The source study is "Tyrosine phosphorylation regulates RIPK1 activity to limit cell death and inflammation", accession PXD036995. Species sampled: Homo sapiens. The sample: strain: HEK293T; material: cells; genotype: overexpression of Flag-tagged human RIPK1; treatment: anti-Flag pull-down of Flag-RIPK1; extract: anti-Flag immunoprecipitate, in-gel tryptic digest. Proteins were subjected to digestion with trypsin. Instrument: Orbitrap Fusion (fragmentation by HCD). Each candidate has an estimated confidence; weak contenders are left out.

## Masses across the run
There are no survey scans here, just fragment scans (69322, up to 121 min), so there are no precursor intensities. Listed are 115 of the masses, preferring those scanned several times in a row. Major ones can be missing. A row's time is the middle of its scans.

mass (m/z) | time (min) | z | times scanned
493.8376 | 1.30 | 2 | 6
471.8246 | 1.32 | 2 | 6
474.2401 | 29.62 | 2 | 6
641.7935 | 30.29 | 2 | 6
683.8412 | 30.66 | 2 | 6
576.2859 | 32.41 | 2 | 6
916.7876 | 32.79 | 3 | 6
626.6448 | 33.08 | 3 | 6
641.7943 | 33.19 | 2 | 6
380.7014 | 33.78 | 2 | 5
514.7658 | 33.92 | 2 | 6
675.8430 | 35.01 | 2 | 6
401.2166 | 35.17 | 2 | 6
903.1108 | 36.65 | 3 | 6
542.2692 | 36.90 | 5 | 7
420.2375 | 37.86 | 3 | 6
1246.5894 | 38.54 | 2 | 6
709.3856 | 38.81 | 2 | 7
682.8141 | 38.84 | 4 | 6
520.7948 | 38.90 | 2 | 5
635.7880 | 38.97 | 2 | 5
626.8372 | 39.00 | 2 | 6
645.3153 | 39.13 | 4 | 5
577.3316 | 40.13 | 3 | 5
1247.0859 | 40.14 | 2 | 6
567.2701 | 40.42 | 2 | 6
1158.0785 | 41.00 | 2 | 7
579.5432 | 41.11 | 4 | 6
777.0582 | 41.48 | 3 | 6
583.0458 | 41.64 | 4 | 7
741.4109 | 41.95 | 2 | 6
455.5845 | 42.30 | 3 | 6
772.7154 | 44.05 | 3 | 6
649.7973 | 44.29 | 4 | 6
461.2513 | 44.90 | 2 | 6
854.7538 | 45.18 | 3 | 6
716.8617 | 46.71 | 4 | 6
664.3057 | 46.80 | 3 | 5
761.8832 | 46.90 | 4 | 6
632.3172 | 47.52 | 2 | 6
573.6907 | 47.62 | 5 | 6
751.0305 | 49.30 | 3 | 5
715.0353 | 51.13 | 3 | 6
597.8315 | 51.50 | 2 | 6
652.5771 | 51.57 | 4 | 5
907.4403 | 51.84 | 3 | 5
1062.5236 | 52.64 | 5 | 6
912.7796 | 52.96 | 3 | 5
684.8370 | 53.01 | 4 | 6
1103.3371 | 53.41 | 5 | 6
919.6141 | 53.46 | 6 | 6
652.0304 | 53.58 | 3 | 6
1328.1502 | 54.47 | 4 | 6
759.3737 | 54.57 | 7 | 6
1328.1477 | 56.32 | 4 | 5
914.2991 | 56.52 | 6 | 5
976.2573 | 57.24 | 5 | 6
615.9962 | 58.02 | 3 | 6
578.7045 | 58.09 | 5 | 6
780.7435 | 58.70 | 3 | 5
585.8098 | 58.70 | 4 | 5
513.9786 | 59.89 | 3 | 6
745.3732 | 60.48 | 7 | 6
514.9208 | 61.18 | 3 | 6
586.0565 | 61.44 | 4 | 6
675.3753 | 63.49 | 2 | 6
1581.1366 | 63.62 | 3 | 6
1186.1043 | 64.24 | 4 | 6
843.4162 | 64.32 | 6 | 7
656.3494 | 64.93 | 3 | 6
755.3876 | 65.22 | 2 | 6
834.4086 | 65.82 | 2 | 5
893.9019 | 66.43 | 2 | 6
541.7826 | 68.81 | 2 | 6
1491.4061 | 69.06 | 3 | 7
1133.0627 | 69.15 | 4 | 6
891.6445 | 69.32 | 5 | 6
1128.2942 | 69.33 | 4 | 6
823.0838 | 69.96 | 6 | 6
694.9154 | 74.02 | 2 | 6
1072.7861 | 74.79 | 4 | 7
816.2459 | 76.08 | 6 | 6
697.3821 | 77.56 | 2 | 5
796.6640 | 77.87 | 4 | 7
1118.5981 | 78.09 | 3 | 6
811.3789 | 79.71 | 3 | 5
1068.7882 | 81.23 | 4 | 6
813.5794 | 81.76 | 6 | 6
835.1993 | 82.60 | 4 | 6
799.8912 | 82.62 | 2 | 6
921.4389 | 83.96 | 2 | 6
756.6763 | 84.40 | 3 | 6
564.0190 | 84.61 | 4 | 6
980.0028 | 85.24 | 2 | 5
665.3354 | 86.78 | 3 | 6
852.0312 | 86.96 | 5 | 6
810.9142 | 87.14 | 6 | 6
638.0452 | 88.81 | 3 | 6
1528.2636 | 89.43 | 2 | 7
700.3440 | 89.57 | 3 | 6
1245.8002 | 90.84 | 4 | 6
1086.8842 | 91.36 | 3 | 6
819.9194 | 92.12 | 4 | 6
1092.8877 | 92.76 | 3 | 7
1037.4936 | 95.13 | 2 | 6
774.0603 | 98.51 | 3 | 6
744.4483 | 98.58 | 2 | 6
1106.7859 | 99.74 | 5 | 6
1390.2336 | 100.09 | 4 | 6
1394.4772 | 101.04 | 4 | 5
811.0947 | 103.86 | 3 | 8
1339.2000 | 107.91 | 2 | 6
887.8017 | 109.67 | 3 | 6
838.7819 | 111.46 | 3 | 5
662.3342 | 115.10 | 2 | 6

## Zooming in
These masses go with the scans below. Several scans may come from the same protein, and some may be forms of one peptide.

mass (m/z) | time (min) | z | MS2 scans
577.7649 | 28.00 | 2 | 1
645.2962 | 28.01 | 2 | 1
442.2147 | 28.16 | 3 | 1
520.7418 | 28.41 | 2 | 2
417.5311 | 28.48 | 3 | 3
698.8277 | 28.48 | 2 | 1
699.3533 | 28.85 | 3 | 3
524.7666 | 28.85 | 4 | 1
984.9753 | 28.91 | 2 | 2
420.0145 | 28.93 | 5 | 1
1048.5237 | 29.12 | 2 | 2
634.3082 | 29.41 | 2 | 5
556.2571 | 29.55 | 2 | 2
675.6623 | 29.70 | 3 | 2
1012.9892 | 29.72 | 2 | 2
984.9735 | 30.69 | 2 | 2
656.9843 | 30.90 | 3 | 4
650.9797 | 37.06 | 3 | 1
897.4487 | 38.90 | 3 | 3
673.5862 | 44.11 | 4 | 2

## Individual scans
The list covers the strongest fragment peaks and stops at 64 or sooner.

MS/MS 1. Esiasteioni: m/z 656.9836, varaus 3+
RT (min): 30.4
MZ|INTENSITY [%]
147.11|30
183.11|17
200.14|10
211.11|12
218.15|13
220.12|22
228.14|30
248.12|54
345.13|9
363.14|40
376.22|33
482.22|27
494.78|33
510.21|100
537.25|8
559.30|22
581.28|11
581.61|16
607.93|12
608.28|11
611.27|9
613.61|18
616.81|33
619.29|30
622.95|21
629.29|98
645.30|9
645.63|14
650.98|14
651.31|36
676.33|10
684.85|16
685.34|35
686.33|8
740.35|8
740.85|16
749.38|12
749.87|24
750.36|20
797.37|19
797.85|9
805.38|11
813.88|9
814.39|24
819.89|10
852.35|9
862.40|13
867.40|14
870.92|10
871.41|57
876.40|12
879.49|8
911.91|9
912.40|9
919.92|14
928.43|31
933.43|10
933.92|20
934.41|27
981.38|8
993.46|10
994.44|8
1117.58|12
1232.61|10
Likeliest peptide: LNNEEHN(deam)ELREVDGTAK
Estimated confidence: 0.99
Labelled peaks: [(147.11, "y1"), (218.15, "y2"), (376.22, "y4"), (494.78, "y9^2+"), (1117.58, "y10"), (559.30, "y10^2+"), (1232.61, "y11"), (616.81, "y11^2+"), (685.34, "y12^2+"), (749.87, "y13^2+"), (814.39, "y14^2+"), (871.41, "y15^2+"), (581.28, "y15^3+"), (928.43, "y16^2+"), (619.29, "y16^3+"), (228.14, "b2"), (852.35, "b7"), (797.37, "b13^2+"), (876.40, "b15^2+"), (911.91, "b16^2+"), (676.33, "y12-18^2+"), (740.85, "y13-18^2+"), (805.38, "y14-18^2+"), (862.40, "y15-18^2+"), (919.92, "y16-17^2+"), (211.11, "b2-17"), (867.40, "b15-18^2+"), (200.14, "a2"), (650.98, "p-18^3+"), (651.31, "p-17^3+"), (581.61, "y15^3+ isotope")]

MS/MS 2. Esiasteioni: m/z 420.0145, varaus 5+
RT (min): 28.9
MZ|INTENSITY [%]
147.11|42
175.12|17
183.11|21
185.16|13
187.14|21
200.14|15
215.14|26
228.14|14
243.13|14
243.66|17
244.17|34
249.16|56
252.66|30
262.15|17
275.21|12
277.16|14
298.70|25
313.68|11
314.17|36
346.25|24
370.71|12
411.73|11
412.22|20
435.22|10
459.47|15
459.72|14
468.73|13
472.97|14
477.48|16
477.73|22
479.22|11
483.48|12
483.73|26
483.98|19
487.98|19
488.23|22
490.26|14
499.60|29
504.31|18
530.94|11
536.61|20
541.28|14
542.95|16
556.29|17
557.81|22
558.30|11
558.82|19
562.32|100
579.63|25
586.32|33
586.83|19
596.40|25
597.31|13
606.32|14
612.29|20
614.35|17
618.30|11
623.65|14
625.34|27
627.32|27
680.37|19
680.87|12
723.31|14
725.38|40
Compared with scan 1, this peptide measures about 127.11 Da heavier. The peaks in common include that scan's b2 and y1. Moved by the same mass, divided by the ion's charge: scan 1's y11^2+ to 680.37 (y12^2+ here), y15^3+ to 623.65 (y16^3+ here).
Likeliest peptide: LNNEEHNELREVDGTAKK
Estimated confidence: 0.90
Labelled peaks: [(147.11, "y1"), (275.21, "y2"), (346.25, "y3"), (504.31, "y5"), (252.66, "y5^2+"), (558.82, "y10^2+"), (680.37, "y12^2+"), (499.60, "y13^3+"), (623.65, "y16^3+"), (228.14, "b2"), (243.66, "y5-18^2+"), (200.14, "a2")]

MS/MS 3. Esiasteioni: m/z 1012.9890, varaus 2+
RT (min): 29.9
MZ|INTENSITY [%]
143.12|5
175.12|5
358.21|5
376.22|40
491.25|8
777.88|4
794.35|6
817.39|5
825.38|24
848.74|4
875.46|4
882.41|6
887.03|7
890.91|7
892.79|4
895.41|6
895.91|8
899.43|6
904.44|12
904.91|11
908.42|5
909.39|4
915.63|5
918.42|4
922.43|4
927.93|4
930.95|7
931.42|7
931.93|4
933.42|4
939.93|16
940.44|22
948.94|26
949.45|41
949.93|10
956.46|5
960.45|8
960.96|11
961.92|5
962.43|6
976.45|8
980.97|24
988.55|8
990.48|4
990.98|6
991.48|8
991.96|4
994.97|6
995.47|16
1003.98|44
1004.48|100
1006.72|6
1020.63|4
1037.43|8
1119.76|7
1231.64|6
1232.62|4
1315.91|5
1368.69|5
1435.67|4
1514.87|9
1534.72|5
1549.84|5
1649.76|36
Likeliest peptide: no peptide assigned

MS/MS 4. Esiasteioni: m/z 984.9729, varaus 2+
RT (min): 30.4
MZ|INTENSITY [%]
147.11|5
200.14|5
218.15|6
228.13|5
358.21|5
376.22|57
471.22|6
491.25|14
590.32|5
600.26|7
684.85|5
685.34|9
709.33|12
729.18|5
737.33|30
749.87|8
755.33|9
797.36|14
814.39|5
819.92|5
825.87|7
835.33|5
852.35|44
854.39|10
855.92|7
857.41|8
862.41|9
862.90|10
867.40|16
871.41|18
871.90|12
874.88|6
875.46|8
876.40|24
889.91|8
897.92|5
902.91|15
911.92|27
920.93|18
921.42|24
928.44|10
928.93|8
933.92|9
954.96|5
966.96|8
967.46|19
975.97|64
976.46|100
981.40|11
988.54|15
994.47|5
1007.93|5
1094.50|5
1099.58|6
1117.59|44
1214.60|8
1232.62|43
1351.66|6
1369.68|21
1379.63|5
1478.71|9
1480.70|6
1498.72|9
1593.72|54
Same neutral mass as scan 1, in a different charge state and at about the same time. The peaks in common include scan 1's y4, y10, y11, y12^2+, y13^2+, y14^2+, y15^2+ and y16^2+.
Likeliest peptide: LNNEEHN(deam)ELREVDGTAK
Estimated confidence: 0.99
Labelled peaks: [(147.11, "y1"), (218.15, "y2"), (376.22, "y4"), (491.25, "y5"), (590.32, "y6"), (875.46, "y8"), (988.54, "y9"), (1117.59, "y10"), (1232.62, "y11"), (1369.68, "y12"), (685.34, "y12^2+"), (1498.72, "y13"), (749.87, "y13^2+"), (814.39, "y14^2+"), (871.41, "y15^2+"), (928.44, "y16^2+"), (228.13, "b2"), (471.22, "b4"), (600.26, "b5"), (737.33, "b6"), (852.35, "b7"), (981.40, "b8"), (1094.50, "b9"), (1379.63, "b11"), (1478.71, "b12"), (1593.72, "b13"), (797.36, "b13^2+"), (825.87, "b14^2+"), (876.40, "b15^2+"), (911.92, "b16^2+"), (358.21, "y4-18"), (1099.58, "y10-18"), (1214.60, "y11-18"), (1351.66, "y12-18"), (1480.70, "y13-18"), (862.41, "y15-18^2+"), (862.90, "y15-17^2+"), (835.33, "b7-17"), (867.40, "b15-18^2+"), (902.91, "b16-18^2+"), (200.14, "a2"), (975.97, "p-18^2+"), (976.46, "p-17^2+")]

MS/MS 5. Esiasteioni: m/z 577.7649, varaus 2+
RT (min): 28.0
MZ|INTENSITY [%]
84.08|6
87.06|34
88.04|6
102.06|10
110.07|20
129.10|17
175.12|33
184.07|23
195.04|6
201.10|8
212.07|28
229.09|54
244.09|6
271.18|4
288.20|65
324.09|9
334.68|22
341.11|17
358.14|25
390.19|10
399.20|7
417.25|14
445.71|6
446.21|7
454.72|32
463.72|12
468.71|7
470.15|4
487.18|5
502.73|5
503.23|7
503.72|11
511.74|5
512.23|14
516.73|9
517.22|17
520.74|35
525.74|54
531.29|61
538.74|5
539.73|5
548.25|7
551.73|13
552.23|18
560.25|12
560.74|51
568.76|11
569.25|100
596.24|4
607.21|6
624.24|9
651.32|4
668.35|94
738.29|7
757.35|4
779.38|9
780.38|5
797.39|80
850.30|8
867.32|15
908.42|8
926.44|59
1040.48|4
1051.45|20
Likeliest peptide: NNEEHNELR
Estimated confidence: 0.99
Labelled peaks: [(175.12, "y1"), (288.20, "y2"), (417.25, "y3"), (531.29, "y4"), (668.35, "y5"), (334.68, "y5^2+"), (797.39, "y6"), (926.44, "y7"), (463.72, "y7^2+"), (1040.48, "y8"), (520.74, "y8^2+"), (229.09, "b2"), (358.14, "b3"), (487.18, "b4"), (624.24, "b5"), (738.29, "b6"), (867.32, "b7"), (271.18, "y2-17"), (651.32, "y5-17"), (779.38, "y6-18"), (390.19, "y6-18^2+"), (908.42, "y7-18"), (454.72, "y7-18^2+"), (511.74, "y8-18^2+"), (512.23, "y8-17^2+"), (212.07, "b2-17"), (341.11, "b3-17"), (470.15, "b4-17"), (607.21, "b5-17"), (850.30, "b7-17"), (87.06, "a1"), (201.10, "a2"), (596.24, "a5"), (568.76, "p-18^2+"), (569.25, "p-17^2+"), (244.09, "int(NE)"), (102.06, "imm E"), (110.07, "imm H")]

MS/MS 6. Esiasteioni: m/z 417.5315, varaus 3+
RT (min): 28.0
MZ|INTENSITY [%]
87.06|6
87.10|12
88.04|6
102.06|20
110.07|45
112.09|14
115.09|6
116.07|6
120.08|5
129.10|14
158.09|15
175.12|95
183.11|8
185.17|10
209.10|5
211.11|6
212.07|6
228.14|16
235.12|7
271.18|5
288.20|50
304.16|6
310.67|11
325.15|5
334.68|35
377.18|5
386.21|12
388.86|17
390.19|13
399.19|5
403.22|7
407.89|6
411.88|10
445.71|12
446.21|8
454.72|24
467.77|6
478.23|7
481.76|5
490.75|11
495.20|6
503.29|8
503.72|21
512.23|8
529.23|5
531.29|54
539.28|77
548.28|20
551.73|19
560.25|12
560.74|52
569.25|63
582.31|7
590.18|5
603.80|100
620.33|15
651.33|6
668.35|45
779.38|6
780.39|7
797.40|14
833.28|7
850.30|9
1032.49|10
Against scan 5, this peptide measures about 96.06 Da heavier. Recurring here: scan 5's y1, y2, y4, y5, y5^2+ and y6. Shifted by that mass: scan 5's b2 to 325.15 (b3 here).
Likeliest peptide: LNN(-nh3)EEHNELR
Estimated confidence: 0.75
Labelled peaks: [(175.12, "y1"), (288.20, "y2"), (531.29, "y4"), (668.35, "y5"), (334.68, "y5^2+"), (797.40, "y6"), (512.23, "y8^2+"), (569.25, "y9^2+"), (228.14, "b2"), (325.15, "b3"), (158.09, "y1-17"), (271.18, "y2-17"), (651.33, "y5-17"), (779.38, "y6-18"), (390.19, "y6-18^2+"), (454.72, "y7-18^2+"), (503.72, "y8-17^2+"), (560.25, "y9-18^2+"), (560.74, "y9-17^2+"), (211.11, "b2-17"), (212.07, "int(NN(-nh3))"), (87.06, "imm N"), (102.06, "imm E"), (110.07, "imm H"), (112.09, "imm R-17")]

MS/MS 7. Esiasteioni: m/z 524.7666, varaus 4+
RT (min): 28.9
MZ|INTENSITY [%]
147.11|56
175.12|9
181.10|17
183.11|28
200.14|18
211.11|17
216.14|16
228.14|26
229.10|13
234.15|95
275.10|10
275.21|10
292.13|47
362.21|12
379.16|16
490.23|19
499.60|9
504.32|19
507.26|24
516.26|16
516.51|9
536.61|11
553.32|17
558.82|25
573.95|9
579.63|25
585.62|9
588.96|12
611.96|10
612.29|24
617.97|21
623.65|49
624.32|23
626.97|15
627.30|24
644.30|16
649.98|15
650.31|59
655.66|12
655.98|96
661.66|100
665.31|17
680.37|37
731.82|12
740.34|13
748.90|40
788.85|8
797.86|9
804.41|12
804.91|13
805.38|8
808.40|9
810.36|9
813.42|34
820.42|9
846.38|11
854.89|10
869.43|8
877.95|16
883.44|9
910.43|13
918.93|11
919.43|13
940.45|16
The same neutral mass as scan 2, at another charge and at about the same time. Shared peaks include that scan's b2, y1, y2, y5, y10^2+, y12^2+, y13^3+ and y16^3+.
Likeliest peptide: LNNEEHNELREVDGTAKK
Estimated confidence: 0.99
Labelled peaks: [(147.11, "y1"), (275.21, "y2"), (504.32, "y5"), (558.82, "y10^2+"), (680.37, "y12^2+"), (748.90, "y13^2+"), (499.60, "y13^3+"), (813.42, "y14^2+"), (877.95, "y15^2+"), (585.62, "y15^3+"), (623.65, "y16^3+"), (661.66, "y17^3+"), (228.14, "b2"), (804.41, "y14-18^2+"), (804.91, "y14-17^2+"), (869.43, "y15-17^2+"), (211.11, "b2-17"), (200.14, "a2")]

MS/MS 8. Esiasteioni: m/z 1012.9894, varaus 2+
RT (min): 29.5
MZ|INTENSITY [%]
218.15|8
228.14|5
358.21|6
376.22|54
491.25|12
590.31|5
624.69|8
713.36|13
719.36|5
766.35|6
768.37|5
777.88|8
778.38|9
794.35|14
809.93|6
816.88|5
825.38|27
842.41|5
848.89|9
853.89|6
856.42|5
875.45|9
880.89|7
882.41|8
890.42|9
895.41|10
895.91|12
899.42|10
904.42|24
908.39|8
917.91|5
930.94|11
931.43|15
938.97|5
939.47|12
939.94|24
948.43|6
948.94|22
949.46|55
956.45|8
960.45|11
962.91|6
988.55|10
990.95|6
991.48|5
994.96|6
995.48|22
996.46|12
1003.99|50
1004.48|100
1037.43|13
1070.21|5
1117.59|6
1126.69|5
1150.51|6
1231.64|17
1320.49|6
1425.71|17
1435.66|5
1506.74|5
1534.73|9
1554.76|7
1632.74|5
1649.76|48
Compared with scan 4, this peptide measures about 56.03 Da heavier. Recurring here: scan 4's b2, y2, y4, y5, y6, y8, y9 and y10. Moved by the same mass: that scan's b7 to 908.39, b8 to 1037.43, b9 to 1150.51, b11 to 1435.66, b12 to 1534.73.
Likeliest peptide: LNNEEH(cam)NELREVDGTAK
Estimated confidence: 0.90
Labelled peaks: [(218.15, "y2"), (376.22, "y4"), (491.25, "y5"), (590.31, "y6"), (719.36, "y7"), (875.45, "y8"), (988.55, "y9"), (1117.59, "y10"), (1231.64, "y11"), (1425.71, "y12"), (713.36, "y12^2+"), (1554.76, "y13"), (777.88, "y13^2+"), (842.41, "y14^2+"), (899.42, "y15^2+"), (956.45, "y16^2+"), (228.14, "b2"), (794.35, "b6"), (908.39, "b7"), (1037.43, "b8"), (1150.51, "b9"), (1435.66, "b11"), (1534.73, "b12"), (1649.76, "b13"), (825.38, "b13^2+"), (853.89, "b14^2+"), (904.42, "b15^2+"), (939.94, "b16^2+"), (358.21, "y4-18"), (890.42, "y15-18^2+"), (1632.74, "b13-17"), (895.41, "b15-18^2+"), (895.91, "b15-17^2+"), (930.94, "b16-18^2+"), (931.43, "b16-17^2+"), (766.35, "a6"), (1506.74, "a12"), (1003.99, "p-18^2+"), (1004.48, "p-17^2+"), (778.38, "y13^2+ isotope")]

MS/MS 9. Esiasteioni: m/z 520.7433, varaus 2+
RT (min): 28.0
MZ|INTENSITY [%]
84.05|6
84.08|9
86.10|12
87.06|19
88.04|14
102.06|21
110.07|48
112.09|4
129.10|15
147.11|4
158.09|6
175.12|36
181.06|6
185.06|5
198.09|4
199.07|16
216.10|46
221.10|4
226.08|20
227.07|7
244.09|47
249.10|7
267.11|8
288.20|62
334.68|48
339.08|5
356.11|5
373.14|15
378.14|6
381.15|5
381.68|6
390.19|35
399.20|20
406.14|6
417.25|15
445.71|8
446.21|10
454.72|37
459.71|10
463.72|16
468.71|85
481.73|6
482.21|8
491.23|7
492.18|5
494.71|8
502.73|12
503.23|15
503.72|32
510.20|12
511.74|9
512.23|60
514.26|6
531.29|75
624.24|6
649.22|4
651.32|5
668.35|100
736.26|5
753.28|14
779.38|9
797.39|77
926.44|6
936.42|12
Compared with scan 5, this peptide measures about 114.04 Da lighter. The peaks in common include scan 5's y2, y3, y4, y5, y5^2+, y6, y7 and y7^2+. Moved by the same mass: that scan's b3 to 244.09 (b2 here), b4 to 373.14 (b3 here), b5 to 510.20 (b4 here), b6 to 624.24 (b5 here), b7 to 753.28 (b6 here).
Likeliest peptide: NEEHNELR
Estimated confidence: 0.99
Labelled peaks: [(175.12, "y1"), (288.20, "y2"), (417.25, "y3"), (531.29, "y4"), (668.35, "y5"), (334.68, "y5^2+"), (797.39, "y6"), (399.20, "y6^2+"), (926.44, "y7"), (463.72, "y7^2+"), (244.09, "b2"), (373.14, "b3"), (510.20, "b4"), (624.24, "b5"), (753.28, "b6"), (158.09, "y1-17"), (514.26, "y4-17"), (651.32, "y5-17"), (779.38, "y6-18"), (390.19, "y6-18^2+"), (454.72, "y7-18^2+"), (226.08, "b2-18"), (227.07, "b2-17"), (356.11, "b3-17"), (736.26, "b6-17"), (87.06, "a1"), (216.10, "a2"), (511.74, "p-18^2+"), (512.23, "p-17^2+"), (249.10, "int(EH-18)"), (267.11, "int(EH)"), (84.05, "imm E-18"), (86.10, "imm L/I"), (102.06, "imm E"), (110.07, "imm H"), (112.09, "imm R-17")]

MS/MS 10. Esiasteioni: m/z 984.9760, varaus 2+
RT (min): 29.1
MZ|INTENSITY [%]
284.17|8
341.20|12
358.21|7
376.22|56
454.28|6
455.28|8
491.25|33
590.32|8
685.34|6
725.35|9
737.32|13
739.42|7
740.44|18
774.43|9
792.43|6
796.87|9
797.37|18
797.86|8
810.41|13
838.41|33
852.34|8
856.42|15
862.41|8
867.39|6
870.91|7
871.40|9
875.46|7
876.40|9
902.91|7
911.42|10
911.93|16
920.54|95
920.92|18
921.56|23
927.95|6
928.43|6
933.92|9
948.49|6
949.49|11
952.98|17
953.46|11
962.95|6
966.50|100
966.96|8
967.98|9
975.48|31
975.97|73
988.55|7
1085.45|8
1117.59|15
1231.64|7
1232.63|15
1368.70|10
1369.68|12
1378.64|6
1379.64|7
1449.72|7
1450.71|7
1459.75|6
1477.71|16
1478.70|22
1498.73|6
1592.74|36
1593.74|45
Same precursor as scan 4. The peaks in common include scan 4's y9, y10, y11, y12, y12^2+, y13, y15^2+ and y16^2+.
Likeliest peptide: LNNEEHN(deam)ELREVDGTAK
Estimated confidence: 0.99
Labelled peaks: [(376.22, "y4"), (491.25, "y5"), (590.32, "y6"), (875.46, "y8"), (988.55, "y9"), (1117.59, "y10"), (1232.63, "y11"), (1369.68, "y12"), (685.34, "y12^2+"), (1498.73, "y13"), (871.40, "y15^2+"), (928.43, "y16^2+"), (737.32, "b6"), (852.34, "b7"), (1379.64, "b11"), (1478.70, "b12"), (1593.74, "b13"), (797.37, "b13^2+"), (876.40, "b15^2+"), (911.93, "b16^2+"), (358.21, "y4-18"), (862.41, "y15-18^2+"), (867.39, "b15-18^2+"), (902.91, "b16-18^2+"), (1450.71, "a12"), (975.97, "p-18^2+")]

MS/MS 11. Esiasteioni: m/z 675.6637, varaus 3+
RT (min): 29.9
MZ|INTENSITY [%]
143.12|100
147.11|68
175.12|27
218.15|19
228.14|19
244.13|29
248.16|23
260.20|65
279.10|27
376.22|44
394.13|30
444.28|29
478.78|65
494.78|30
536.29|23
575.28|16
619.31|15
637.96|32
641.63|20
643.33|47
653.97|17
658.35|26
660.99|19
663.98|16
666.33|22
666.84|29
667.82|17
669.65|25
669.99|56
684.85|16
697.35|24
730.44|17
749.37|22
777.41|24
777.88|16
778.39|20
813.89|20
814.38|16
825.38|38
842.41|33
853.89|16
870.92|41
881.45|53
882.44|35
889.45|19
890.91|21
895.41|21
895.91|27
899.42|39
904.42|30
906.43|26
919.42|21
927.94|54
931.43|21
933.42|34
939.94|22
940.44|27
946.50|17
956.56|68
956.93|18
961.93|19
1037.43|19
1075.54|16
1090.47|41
Likeliest peptide: (cam)-LNNEEHNELREVDGTAK
Estimated confidence: 0.45
Other possibilities: LNNEE(cam)HNELREVDGTAK (0.10); LNNE(cam)EHNELREVDGTAK (0.10)
Localization is not certain.
Labelled peaks (first sequence): [(147.11, "y1"), (218.15, "y2"), (376.22, "y4"), (494.78, "y9^2+"), (684.85, "y12^2+"), (749.37, "y13^2+"), (813.89, "y14^2+"), (870.92, "y15^2+"), (927.94, "y16^2+"), (1037.43, "b8"), (825.38, "b13^2+"), (853.89, "b14^2+"), (904.42, "b15^2+"), (939.94, "b16^2+"), (919.42, "y16-17^2+"), (895.41, "b15-18^2+"), (895.91, "b15-17^2+"), (931.43, "b16-17^2+"), (143.12, "a1"), (669.65, "p-18^3+"), (669.99, "p-17^3+"), (940.44, "b16^2+ isotope")]

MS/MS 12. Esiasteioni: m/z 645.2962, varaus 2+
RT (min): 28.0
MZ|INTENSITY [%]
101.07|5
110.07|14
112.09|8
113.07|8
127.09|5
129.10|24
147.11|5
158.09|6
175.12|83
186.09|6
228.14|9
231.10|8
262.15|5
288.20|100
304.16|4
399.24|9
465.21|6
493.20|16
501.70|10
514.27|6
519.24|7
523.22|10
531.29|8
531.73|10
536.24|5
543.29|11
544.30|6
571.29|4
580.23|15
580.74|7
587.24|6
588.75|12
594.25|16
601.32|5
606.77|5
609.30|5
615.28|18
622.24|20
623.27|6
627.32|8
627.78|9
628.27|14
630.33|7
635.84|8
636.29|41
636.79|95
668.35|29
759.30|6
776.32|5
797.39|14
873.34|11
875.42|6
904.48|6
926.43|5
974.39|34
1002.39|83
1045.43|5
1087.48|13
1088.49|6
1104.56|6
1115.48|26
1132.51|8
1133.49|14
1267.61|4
Against scan 5, the neutral mass is about 135.06 Da heavier. Recurring here: scan 5's y1, y2, y4, y5 and y6. Shifted by that mass: scan 5's b3 to 493.20 (b4 here), b4 to 622.24 (b5 here), b5 to 759.30 (b6 here), b6 to 873.34 (b7 here), b7 to 1002.39 (b8 here).
Likeliest peptide: LNNEEHNELR with a sodium ion in place of a proton (+21.982 Da) (unlocalised)
Estimated confidence: 0.90
Labelled peaks: [(175.12, "y1"), (288.20, "y2"), (531.29, "y4"), (668.35, "y5"), (797.39, "y6"), (531.73, "y8^2+"), (588.75, "y9^2+"), (228.14, "b2"), (493.20, "b4"), (622.24, "b5"), (759.30, "b6"), (873.34, "b7"), (1002.39, "b8"), (501.70, "b8^2+"), (1115.48, "b9"), (158.09, "y1-17"), (399.24, "y3-18"), (514.27, "y4-17"), (1045.43, "y8-17"), (523.22, "y8-17^2+"), (465.21, "a4"), (1087.48, "a9"), (636.29, "p-18^2+"), (636.79, "p-17^2+"), (110.07, "imm H"), (112.09, "imm R-17")]

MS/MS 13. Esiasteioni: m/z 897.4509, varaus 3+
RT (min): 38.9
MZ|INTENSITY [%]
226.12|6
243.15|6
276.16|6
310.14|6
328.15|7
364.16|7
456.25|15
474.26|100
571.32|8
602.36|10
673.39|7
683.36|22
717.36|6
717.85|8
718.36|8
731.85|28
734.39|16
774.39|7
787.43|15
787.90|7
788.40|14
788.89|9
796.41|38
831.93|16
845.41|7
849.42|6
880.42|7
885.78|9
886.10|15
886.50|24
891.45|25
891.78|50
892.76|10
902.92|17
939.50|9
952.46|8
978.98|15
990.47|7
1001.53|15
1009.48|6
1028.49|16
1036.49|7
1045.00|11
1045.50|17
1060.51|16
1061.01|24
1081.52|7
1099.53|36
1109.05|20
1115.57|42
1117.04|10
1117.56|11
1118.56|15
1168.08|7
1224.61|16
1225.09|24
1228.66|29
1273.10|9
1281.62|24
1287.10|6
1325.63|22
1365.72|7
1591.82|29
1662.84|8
Likeliest peptide: KNGGTLYYMAPEHLNDVNAKPTEK
Estimated confidence: 0.99
Labelled peaks: [(276.16, "y2"), (474.26, "y4"), (602.36, "y5"), (673.39, "y6"), (787.43, "y7"), (886.50, "y8"), (1001.53, "y9"), (1115.57, "y10"), (1228.66, "y11"), (1365.72, "y12"), (683.36, "y12^2+"), (1591.82, "y14"), (796.41, "y14^2+"), (1662.84, "y15"), (831.93, "y15^2+"), (978.98, "y17^2+"), (1060.51, "y18^2+"), (1117.04, "y19^2+"), (1224.61, "y22^2+"), (1281.62, "y23^2+"), (243.15, "b2"), (571.32, "b6"), (734.39, "b7"), (1028.49, "b9"), (1099.53, "b10"), (1325.63, "b12"), (731.85, "b13^2+"), (845.41, "b15^2+"), (902.92, "b16^2+"), (952.46, "b17^2+"), (1009.48, "b18^2+"), (1045.00, "b19^2+"), (1109.05, "b20^2+"), (456.25, "y4-18"), (787.90, "y14-17^2+"), (1273.10, "y23-17^2+"), (226.12, "b2-17"), (717.36, "b7-17"), (880.42, "b8-17"), (1081.52, "b10-18"), (1036.49, "b19-17^2+"), (891.45, "p-18^3+"), (891.78, "p-17^3+"), (310.14, "int(PTE-18)"), (328.15, "int(PTE)"), (364.16, "int(PEH)"), (1045.50, "b19^2+ isotope"), (1061.01, "y18^2+ isotope")]

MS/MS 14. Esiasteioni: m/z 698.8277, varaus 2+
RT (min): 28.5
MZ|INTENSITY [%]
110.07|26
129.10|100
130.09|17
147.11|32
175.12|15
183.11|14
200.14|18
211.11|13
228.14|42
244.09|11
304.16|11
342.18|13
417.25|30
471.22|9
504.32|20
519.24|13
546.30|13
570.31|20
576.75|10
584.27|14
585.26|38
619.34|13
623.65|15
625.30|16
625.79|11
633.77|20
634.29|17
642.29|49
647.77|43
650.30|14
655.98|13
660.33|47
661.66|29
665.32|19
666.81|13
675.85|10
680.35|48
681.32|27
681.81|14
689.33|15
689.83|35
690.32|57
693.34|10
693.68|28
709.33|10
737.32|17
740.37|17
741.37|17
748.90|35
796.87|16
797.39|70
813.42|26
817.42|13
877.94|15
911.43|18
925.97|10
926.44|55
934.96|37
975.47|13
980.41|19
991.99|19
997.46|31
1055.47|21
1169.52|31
Against scan 5, the neutral mass is about 242.13 Da heavier. Shifted by that mass: scan 5's b2 to 471.22 (b4 here), b6 to 980.41 (b8 here), y1 to 417.25 (y3 here).
Likeliest peptide: LNNEEHNELRE
Estimated confidence: 0.99
Labelled peaks: [(304.16, "y2"), (417.25, "y3"), (546.30, "y4"), (660.33, "y5"), (797.39, "y6"), (926.44, "y7"), (1055.47, "y8"), (1169.52, "y9"), (585.26, "y9^2+"), (642.29, "y10^2+"), (228.14, "b2"), (342.18, "b3"), (471.22, "b4"), (737.32, "b6"), (980.41, "b8"), (625.30, "b10^2+"), (519.24, "y8-18^2+"), (576.75, "y9-17^2+"), (633.77, "y10-17^2+"), (211.11, "b2-17"), (200.14, "a2"), (709.33, "a6"), (689.83, "p-18^2+"), (690.32, "p-17^2+"), (244.09, "int(NE)"), (110.07, "imm H")]

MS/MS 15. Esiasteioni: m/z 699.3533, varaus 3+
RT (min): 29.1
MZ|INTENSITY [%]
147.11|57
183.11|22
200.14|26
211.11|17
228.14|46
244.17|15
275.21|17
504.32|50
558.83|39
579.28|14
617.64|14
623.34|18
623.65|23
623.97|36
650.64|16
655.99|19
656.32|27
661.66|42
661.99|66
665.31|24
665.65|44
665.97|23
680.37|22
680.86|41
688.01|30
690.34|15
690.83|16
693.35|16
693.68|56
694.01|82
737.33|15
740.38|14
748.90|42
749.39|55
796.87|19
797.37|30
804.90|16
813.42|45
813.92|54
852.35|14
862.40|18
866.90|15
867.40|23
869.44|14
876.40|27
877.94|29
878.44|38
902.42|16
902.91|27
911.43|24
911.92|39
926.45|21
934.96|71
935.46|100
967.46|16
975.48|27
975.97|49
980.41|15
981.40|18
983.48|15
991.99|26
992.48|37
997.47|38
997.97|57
Same neutral mass as scan 7, at another charge and at about the same time. The peaks in common include scan 7's y5, y10^2+, y12^2+, y13^2+, y14^2+, y15^2+, y16^3+ and y17^3+.
Likeliest peptide: LNNEEHNELREVDGTAKK
Estimated confidence: 0.99
Labelled peaks: [(147.11, "y1"), (275.21, "y2"), (504.32, "y5"), (558.83, "y10^2+"), (623.34, "y11^2+"), (680.37, "y12^2+"), (748.90, "y13^2+"), (813.42, "y14^2+"), (877.94, "y15^2+"), (934.96, "y16^2+"), (623.65, "y16^3+"), (991.99, "y17^2+"), (661.66, "y17^3+"), (228.14, "b2"), (737.33, "b6"), (980.41, "b8"), (796.87, "b13^2+"), (911.43, "b16^2+"), (975.48, "b17^2+"), (740.38, "y13-17^2+"), (804.90, "y14-17^2+"), (869.44, "y15-17^2+"), (926.45, "y16-17^2+"), (983.48, "y17-17^2+"), (211.11, "b2-17"), (866.90, "b15-18^2+"), (867.40, "b15-17^2+"), (902.42, "b16-18^2+"), (902.91, "b16-17^2+"), (200.14, "a2"), (693.35, "p-18^3+"), (693.68, "p-17^3+"), (661.99, "y17^3+ isotope"), (694.01, "p-17^3+ isotope"), (749.39, "y13^2+ isotope"), (797.37, "b13^2+ isotope"), (813.92, "y14^2+ isotope"), (878.44, "y15^2+ isotope"), (911.92, "b16^2+ isotope"), (935.46, "y16^2+ isotope"), (975.97, "b17^2+ isotope"), (992.48, "y17^2+ isotope")]

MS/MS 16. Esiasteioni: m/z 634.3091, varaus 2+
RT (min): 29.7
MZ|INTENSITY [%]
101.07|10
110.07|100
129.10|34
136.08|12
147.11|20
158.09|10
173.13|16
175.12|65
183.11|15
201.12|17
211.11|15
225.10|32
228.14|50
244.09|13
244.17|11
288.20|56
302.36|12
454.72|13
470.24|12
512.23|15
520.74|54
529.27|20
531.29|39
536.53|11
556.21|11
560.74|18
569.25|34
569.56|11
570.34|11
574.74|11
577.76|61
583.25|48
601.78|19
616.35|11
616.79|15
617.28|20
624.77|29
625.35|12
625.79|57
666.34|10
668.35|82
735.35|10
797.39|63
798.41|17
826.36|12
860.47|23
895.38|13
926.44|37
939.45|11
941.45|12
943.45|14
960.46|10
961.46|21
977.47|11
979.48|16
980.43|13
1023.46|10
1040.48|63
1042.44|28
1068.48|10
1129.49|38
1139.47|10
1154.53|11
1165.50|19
Against scan 12, this peptide measures about 21.97 Da lighter. Recurring here: scan 12's b2, y1, y2, y4, y5 and y6. Moved by the same mass, divided by the ion's charge: that scan's y8^2+ to 520.74, y9^2+ to 577.76.
Likeliest peptide: LNNEEHNELR
Estimated confidence: 0.99
Labelled peaks: [(175.12, "y1"), (288.20, "y2"), (531.29, "y4"), (668.35, "y5"), (797.39, "y6"), (926.44, "y7"), (1040.48, "y8"), (520.74, "y8^2+"), (1154.53, "y9"), (577.76, "y9^2+"), (228.14, "b2"), (158.09, "y1-17"), (454.72, "y7-18^2+"), (1023.46, "y8-17"), (512.23, "y8-17^2+"), (569.25, "y9-17^2+"), (211.11, "b2-17"), (244.09, "int(NE)"), (110.07, "imm H")]

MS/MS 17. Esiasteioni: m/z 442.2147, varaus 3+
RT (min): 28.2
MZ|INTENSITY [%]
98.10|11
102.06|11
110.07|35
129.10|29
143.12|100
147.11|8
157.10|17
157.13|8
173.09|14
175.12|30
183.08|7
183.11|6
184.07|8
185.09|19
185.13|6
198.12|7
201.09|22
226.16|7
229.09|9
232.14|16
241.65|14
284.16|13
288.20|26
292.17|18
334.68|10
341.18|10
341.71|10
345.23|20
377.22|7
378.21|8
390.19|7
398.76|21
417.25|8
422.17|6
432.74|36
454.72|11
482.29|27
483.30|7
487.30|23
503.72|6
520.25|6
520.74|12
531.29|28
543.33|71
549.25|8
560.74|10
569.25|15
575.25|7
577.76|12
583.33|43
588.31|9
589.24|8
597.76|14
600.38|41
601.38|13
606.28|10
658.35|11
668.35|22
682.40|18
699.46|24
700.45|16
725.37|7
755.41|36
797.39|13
Against scan 16, the neutral mass is about 57.02 Da heavier. The peaks in common include scan 16's y1, y2, y4, y5, y6, y8^2+ and y9^2+.
Likeliest peptide: (cam)-LNNEEHNELR
Estimated confidence: 0.65
Other possibilities: LNNE(cam)EHNELR (0.05)
Localization is not certain.
Labelled peaks (first sequence): [(175.12, "y1"), (288.20, "y2"), (417.25, "y3"), (531.29, "y4"), (668.35, "y5"), (334.68, "y5^2+"), (797.39, "y6"), (520.74, "y8^2+"), (577.76, "y9^2+"), (390.19, "y6-18^2+"), (454.72, "y7-18^2+"), (569.25, "y9-17^2+"), (143.12, "a1"), (102.06, "imm E"), (110.07, "imm H")]

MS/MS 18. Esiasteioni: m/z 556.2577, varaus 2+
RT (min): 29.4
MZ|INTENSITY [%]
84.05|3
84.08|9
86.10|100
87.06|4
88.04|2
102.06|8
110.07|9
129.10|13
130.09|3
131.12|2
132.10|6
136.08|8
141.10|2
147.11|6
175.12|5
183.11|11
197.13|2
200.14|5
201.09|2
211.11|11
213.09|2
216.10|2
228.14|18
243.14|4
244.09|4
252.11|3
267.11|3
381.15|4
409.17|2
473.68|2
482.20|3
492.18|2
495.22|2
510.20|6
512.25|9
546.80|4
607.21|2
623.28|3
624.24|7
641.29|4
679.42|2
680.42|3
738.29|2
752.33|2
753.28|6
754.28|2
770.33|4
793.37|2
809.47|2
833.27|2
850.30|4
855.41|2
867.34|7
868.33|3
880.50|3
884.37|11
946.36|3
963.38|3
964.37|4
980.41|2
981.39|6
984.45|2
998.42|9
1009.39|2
Relative to scan 16, the neutral mass is about 156.10 Da lighter. The peaks in common include scan 16's b2. Shifted by that mass: that scan's y2 to 132.10 (y1 here), y5 to 512.25 (y4 here), y6 to 641.29 (y5 here), y7 to 770.33 (y6 here), y8 to 884.37 (y7 here).
Likeliest peptide: LNNEEHNEL
Estimated confidence: 0.99
Labelled peaks: [(132.10, "y1"), (512.25, "y4"), (641.29, "y5"), (770.33, "y6"), (884.37, "y7"), (998.42, "y8"), (228.14, "b2"), (980.41, "b8"), (243.14, "y2-18"), (495.22, "y4-17"), (623.28, "y5-18"), (752.33, "y6-18"), (981.39, "y8-17"), (211.11, "b2-17"), (963.38, "b8-17"), (482.20, "b8-17^2+"), (200.14, "a2"), (216.10, "int(NE-28)"), (244.09, "int(NE)"), (252.11, "int(HN)"), (267.11, "int(EH)"), (381.15, "int(EHN)"), (510.20, "int(NEEH)"), (84.05, "imm E-18"), (86.10, "imm L/I"), (87.06, "imm N"), (102.06, "imm E"), (110.07, "imm H")]

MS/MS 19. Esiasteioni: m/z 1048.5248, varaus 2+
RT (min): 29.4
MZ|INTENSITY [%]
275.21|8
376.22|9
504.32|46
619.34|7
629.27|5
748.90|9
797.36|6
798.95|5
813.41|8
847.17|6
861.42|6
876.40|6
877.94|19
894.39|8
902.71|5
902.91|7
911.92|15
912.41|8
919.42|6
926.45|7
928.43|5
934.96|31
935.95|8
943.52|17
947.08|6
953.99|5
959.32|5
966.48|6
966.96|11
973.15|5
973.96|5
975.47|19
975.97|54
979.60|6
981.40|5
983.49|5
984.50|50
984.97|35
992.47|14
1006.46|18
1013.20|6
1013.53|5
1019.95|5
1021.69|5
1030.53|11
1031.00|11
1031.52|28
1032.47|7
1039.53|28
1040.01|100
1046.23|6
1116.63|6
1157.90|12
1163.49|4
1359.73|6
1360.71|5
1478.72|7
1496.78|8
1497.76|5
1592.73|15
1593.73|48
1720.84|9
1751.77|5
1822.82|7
The same neutral mass as scan 7, in a different charge state. Recurring here: scan 7's y2, y5, y13^2+, y14^2+ and y15^2+.
Likeliest peptide: LNNEEHNELREVDGTAKK
Estimated confidence: 0.99
Labelled peaks: [(275.21, "y2"), (504.32, "y5"), (619.34, "y6"), (1116.63, "y10"), (1359.73, "y12"), (1496.78, "y13"), (748.90, "y13^2+"), (813.41, "y14^2+"), (877.94, "y15^2+"), (934.96, "y16^2+"), (1592.73, "b13"), (975.47, "b17^2+"), (926.45, "y16-17^2+"), (902.91, "b16-17^2+"), (966.96, "b17-17^2+"), (1039.53, "p-18^2+"), (1040.01, "p-17^2+")]

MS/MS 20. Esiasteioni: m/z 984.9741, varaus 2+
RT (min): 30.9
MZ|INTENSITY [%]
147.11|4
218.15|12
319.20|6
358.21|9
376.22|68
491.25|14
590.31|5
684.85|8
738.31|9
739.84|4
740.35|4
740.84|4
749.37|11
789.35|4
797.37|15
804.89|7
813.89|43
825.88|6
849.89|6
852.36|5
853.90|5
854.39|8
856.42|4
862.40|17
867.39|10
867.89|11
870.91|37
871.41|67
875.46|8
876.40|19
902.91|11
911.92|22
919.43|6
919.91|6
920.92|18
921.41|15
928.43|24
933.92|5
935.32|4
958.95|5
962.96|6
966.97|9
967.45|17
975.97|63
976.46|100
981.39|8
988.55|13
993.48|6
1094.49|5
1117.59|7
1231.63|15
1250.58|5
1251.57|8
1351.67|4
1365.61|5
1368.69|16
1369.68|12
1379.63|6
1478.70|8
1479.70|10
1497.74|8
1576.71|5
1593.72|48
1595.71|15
Likeliest peptide: LN(deam)NEEHNELREVDGTAK
Estimated confidence: 0.50
Other possibilities: LNN(deam)EEHNELREVDGTAK (0.50)
Localization is not certain.
Labelled peaks (first sequence): [(147.11, "y1"), (218.15, "y2"), (319.20, "y3"), (376.22, "y4"), (491.25, "y5"), (590.31, "y6"), (875.46, "y8"), (988.55, "y9"), (1117.59, "y10"), (1231.63, "y11"), (1368.69, "y12"), (684.85, "y12^2+"), (1497.74, "y13"), (749.37, "y13^2+"), (813.89, "y14^2+"), (870.91, "y15^2+"), (928.43, "y16^2+"), (738.31, "b6"), (852.36, "b7"), (981.39, "b8"), (1094.49, "b9"), (1250.58, "b10"), (1379.63, "b11"), (1478.70, "b12"), (739.84, "b12^2+"), (1593.72, "b13"), (797.37, "b13^2+"), (825.88, "b14^2+"), (876.40, "b15^2+"), (911.92, "b16^2+"), (358.21, "y4-18"), (1351.67, "y12-17"), (804.89, "y14-18^2+"), (862.40, "y15-17^2+"), (919.43, "y16-18^2+"), (919.91, "y16-17^2+"), (1576.71, "b13-17"), (867.39, "b15-18^2+"), (867.89, "b15-17^2+"), (902.91, "b16-18^2+"), (975.97, "p-18^2+"), (976.46, "p-17^2+"), (740.35, "b12^2+ isotope"), (871.41, "y15^2+ isotope"), (1479.70, "b12 isotope")]

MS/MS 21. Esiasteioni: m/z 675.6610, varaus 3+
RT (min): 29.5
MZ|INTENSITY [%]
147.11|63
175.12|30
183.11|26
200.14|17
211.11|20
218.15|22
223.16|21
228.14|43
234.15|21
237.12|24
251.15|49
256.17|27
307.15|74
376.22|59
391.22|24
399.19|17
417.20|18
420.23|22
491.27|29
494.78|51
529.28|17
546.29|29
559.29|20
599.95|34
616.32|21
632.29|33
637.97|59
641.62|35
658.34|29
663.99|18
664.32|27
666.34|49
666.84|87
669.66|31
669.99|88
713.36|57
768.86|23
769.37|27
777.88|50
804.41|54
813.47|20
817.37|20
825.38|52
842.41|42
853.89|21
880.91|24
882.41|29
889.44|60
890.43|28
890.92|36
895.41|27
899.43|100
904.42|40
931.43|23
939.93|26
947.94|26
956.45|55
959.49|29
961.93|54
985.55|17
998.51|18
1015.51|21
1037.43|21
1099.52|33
Same neutral mass as scan 8, in a different charge state and at about the same time. The peaks in common include that scan's b16^2+, y2, y4, y12^2+, y13^2+, y14^2+, y15^2+ and y16^2+.
Likeliest peptide: LNNEEH(cam)NELREVDGTAK
Estimated confidence: 0.85
Labelled peaks: [(147.11, "y1"), (218.15, "y2"), (376.22, "y4"), (494.78, "y9^2+"), (616.32, "y11^2+"), (713.36, "y12^2+"), (777.88, "y13^2+"), (842.41, "y14^2+"), (899.43, "y15^2+"), (599.95, "y15^3+"), (956.45, "y16^2+"), (637.97, "y16^3+"), (228.14, "b2"), (1037.43, "b8"), (825.38, "b13^2+"), (853.89, "b14^2+"), (904.42, "b15^2+"), (939.93, "b16^2+"), (237.12, "y5-18^2+"), (769.37, "y13-17^2+"), (890.43, "y15-18^2+"), (890.92, "y15-17^2+"), (947.94, "y16-17^2+"), (211.11, "b2-17"), (895.41, "b15-18^2+"), (931.43, "b16-17^2+"), (200.14, "a2"), (669.66, "p-18^3+"), (669.99, "p-17^3+")]

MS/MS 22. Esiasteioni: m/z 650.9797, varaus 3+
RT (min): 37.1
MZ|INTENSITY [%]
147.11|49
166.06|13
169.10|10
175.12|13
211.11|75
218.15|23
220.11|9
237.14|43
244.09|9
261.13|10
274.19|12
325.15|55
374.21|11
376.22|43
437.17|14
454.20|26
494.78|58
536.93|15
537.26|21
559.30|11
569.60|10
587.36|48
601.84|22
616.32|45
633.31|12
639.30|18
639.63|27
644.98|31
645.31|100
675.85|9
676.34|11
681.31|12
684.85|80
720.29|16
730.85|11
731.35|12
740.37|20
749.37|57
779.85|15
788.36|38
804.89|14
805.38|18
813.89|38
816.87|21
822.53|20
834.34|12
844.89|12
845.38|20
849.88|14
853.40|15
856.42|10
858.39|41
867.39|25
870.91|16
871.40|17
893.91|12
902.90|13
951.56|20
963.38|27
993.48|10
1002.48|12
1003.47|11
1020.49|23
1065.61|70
Compared with scan 21, the neutral mass is about 74.04 Da lighter. The peaks in common include scan 21's y1, y2, y4, y9^2+ and y11^2+. Moved by the same mass, divided by the ion's charge: that scan's b8 to 963.38, b13^2+ to 788.36, b14^2+ to 816.87, b15^2+ to 867.39, b16^2+ to 902.90.
Likeliest peptide: LN(-nh3)NEEHNELREVDGTAK
Estimated confidence: 0.75
Labelled peaks: [(147.11, "y1"), (218.15, "y2"), (376.22, "y4"), (494.78, "y9^2+"), (559.30, "y10^2+"), (616.32, "y11^2+"), (684.85, "y12^2+"), (749.37, "y13^2+"), (813.89, "y14^2+"), (870.91, "y15^2+"), (211.11, "b2"), (325.15, "b3"), (454.20, "b4"), (834.34, "b7"), (963.38, "b8"), (681.31, "b11^2+"), (730.85, "b12^2+"), (788.36, "b13^2+"), (816.87, "b14^2+"), (867.39, "b15^2+"), (902.90, "b16^2+"), (675.85, "y12-18^2+"), (676.34, "y12-17^2+"), (740.37, "y13-18^2+"), (804.89, "y14-18^2+"), (805.38, "y14-17^2+"), (437.17, "b4-17"), (779.85, "b13-17^2+"), (858.39, "b15-18^2+"), (893.91, "b16-18^2+"), (644.98, "p-18^3+"), (645.31, "p-17^3+"), (244.09, "int(NE)"), (731.35, "b12^2+ isotope")]

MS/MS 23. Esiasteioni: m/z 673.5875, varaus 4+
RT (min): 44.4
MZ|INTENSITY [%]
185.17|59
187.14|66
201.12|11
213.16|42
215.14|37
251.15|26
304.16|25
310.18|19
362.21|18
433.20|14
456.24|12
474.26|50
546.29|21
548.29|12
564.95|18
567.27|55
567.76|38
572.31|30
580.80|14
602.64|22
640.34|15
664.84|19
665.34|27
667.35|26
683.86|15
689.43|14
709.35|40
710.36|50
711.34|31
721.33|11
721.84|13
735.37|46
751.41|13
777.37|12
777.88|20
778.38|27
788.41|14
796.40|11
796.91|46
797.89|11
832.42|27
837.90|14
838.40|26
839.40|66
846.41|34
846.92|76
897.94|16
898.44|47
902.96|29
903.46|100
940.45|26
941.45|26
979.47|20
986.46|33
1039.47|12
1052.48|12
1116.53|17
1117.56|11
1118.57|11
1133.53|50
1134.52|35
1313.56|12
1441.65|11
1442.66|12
Likeliest peptide: KN(deam)GGTLYYMAPEHLNDVNAKPTEK
Estimated confidence: 0.30
Other possibilities: KNGGTLYYMAPEHLNDVN(deam)AKPTEK (0.25)
Localization is not certain.
Labelled peaks (first sequence): [(474.26, "y4"), (796.40, "y14^2+"), (572.31, "b6"), (735.37, "b7"), (898.44, "b8"), (456.24, "y4-18")]

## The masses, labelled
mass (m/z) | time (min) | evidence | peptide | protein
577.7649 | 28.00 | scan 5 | NNEEHNELR | RIPK1
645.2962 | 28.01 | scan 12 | LNNEEHNELR, carrying a sodium ion in place of a proton (+21.982 Da) at an undetermined site | RIPK1
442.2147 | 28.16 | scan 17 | (cam)-LNNEEHNELR (uncertain) | RIPK1, if the peptide is right
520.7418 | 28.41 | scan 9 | NEEHNELR | RIPK1
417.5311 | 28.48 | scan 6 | LNN(-nh3)EEHNELR (uncertain) | RIPK1, if the peptide is right
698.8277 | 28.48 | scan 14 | LNNEEHNELRE | RIPK1
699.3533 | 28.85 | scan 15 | LNNEEHNELREVDGTAKK | RIPK1
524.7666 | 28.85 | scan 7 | LNNEEHNELREVDGTAKK | RIPK1
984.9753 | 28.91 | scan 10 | LNNEEHN(deam)ELREVDGTAK | RIPK1
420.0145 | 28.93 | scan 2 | LNNEEHNELREVDGTAKK | RIPK1
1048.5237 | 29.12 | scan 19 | LNNEEHNELREVDGTAKK | RIPK1
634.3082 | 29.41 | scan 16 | LNNEEHNELR | RIPK1
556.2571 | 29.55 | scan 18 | LNNEEHNEL | RIPK1
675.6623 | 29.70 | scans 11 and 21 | LNNEEH(cam)NELREVDGTAK | RIPK1
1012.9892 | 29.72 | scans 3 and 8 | LNNEEH(cam)NELREVDGTAK | RIPK1
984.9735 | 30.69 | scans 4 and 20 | LNNEEHN(deam)ELREVDGTAK | RIPK1
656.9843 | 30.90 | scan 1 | LNNEEHN(deam)ELREVDGTAK | RIPK1
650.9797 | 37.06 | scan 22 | LN(-nh3)NEEHNELREVDGTAK (uncertain) | RIPK1, if the peptide is right
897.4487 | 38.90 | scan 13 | KNGGTLYYMAPEHLNDVNAKPTEK | RIPK1
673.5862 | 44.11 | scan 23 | KN(deam)GGTLYYMAPEHLNDVNAKPTEK (only a guess) | RIPK1, if the peptide is right

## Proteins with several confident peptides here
- Scans 1, 2, 4, 5, 7, 8, 9, 10, 12, 13, 14, 15, 16, 18, 19, 20 and 21: 8 peptides of Receptor-interacting serine/threonine-protein kinase 1 (RIPK1, Q13546). These scans cover residues 168-208 of its 671 residues. Scans 6, 11, 17, 22 and 23 may belong here too.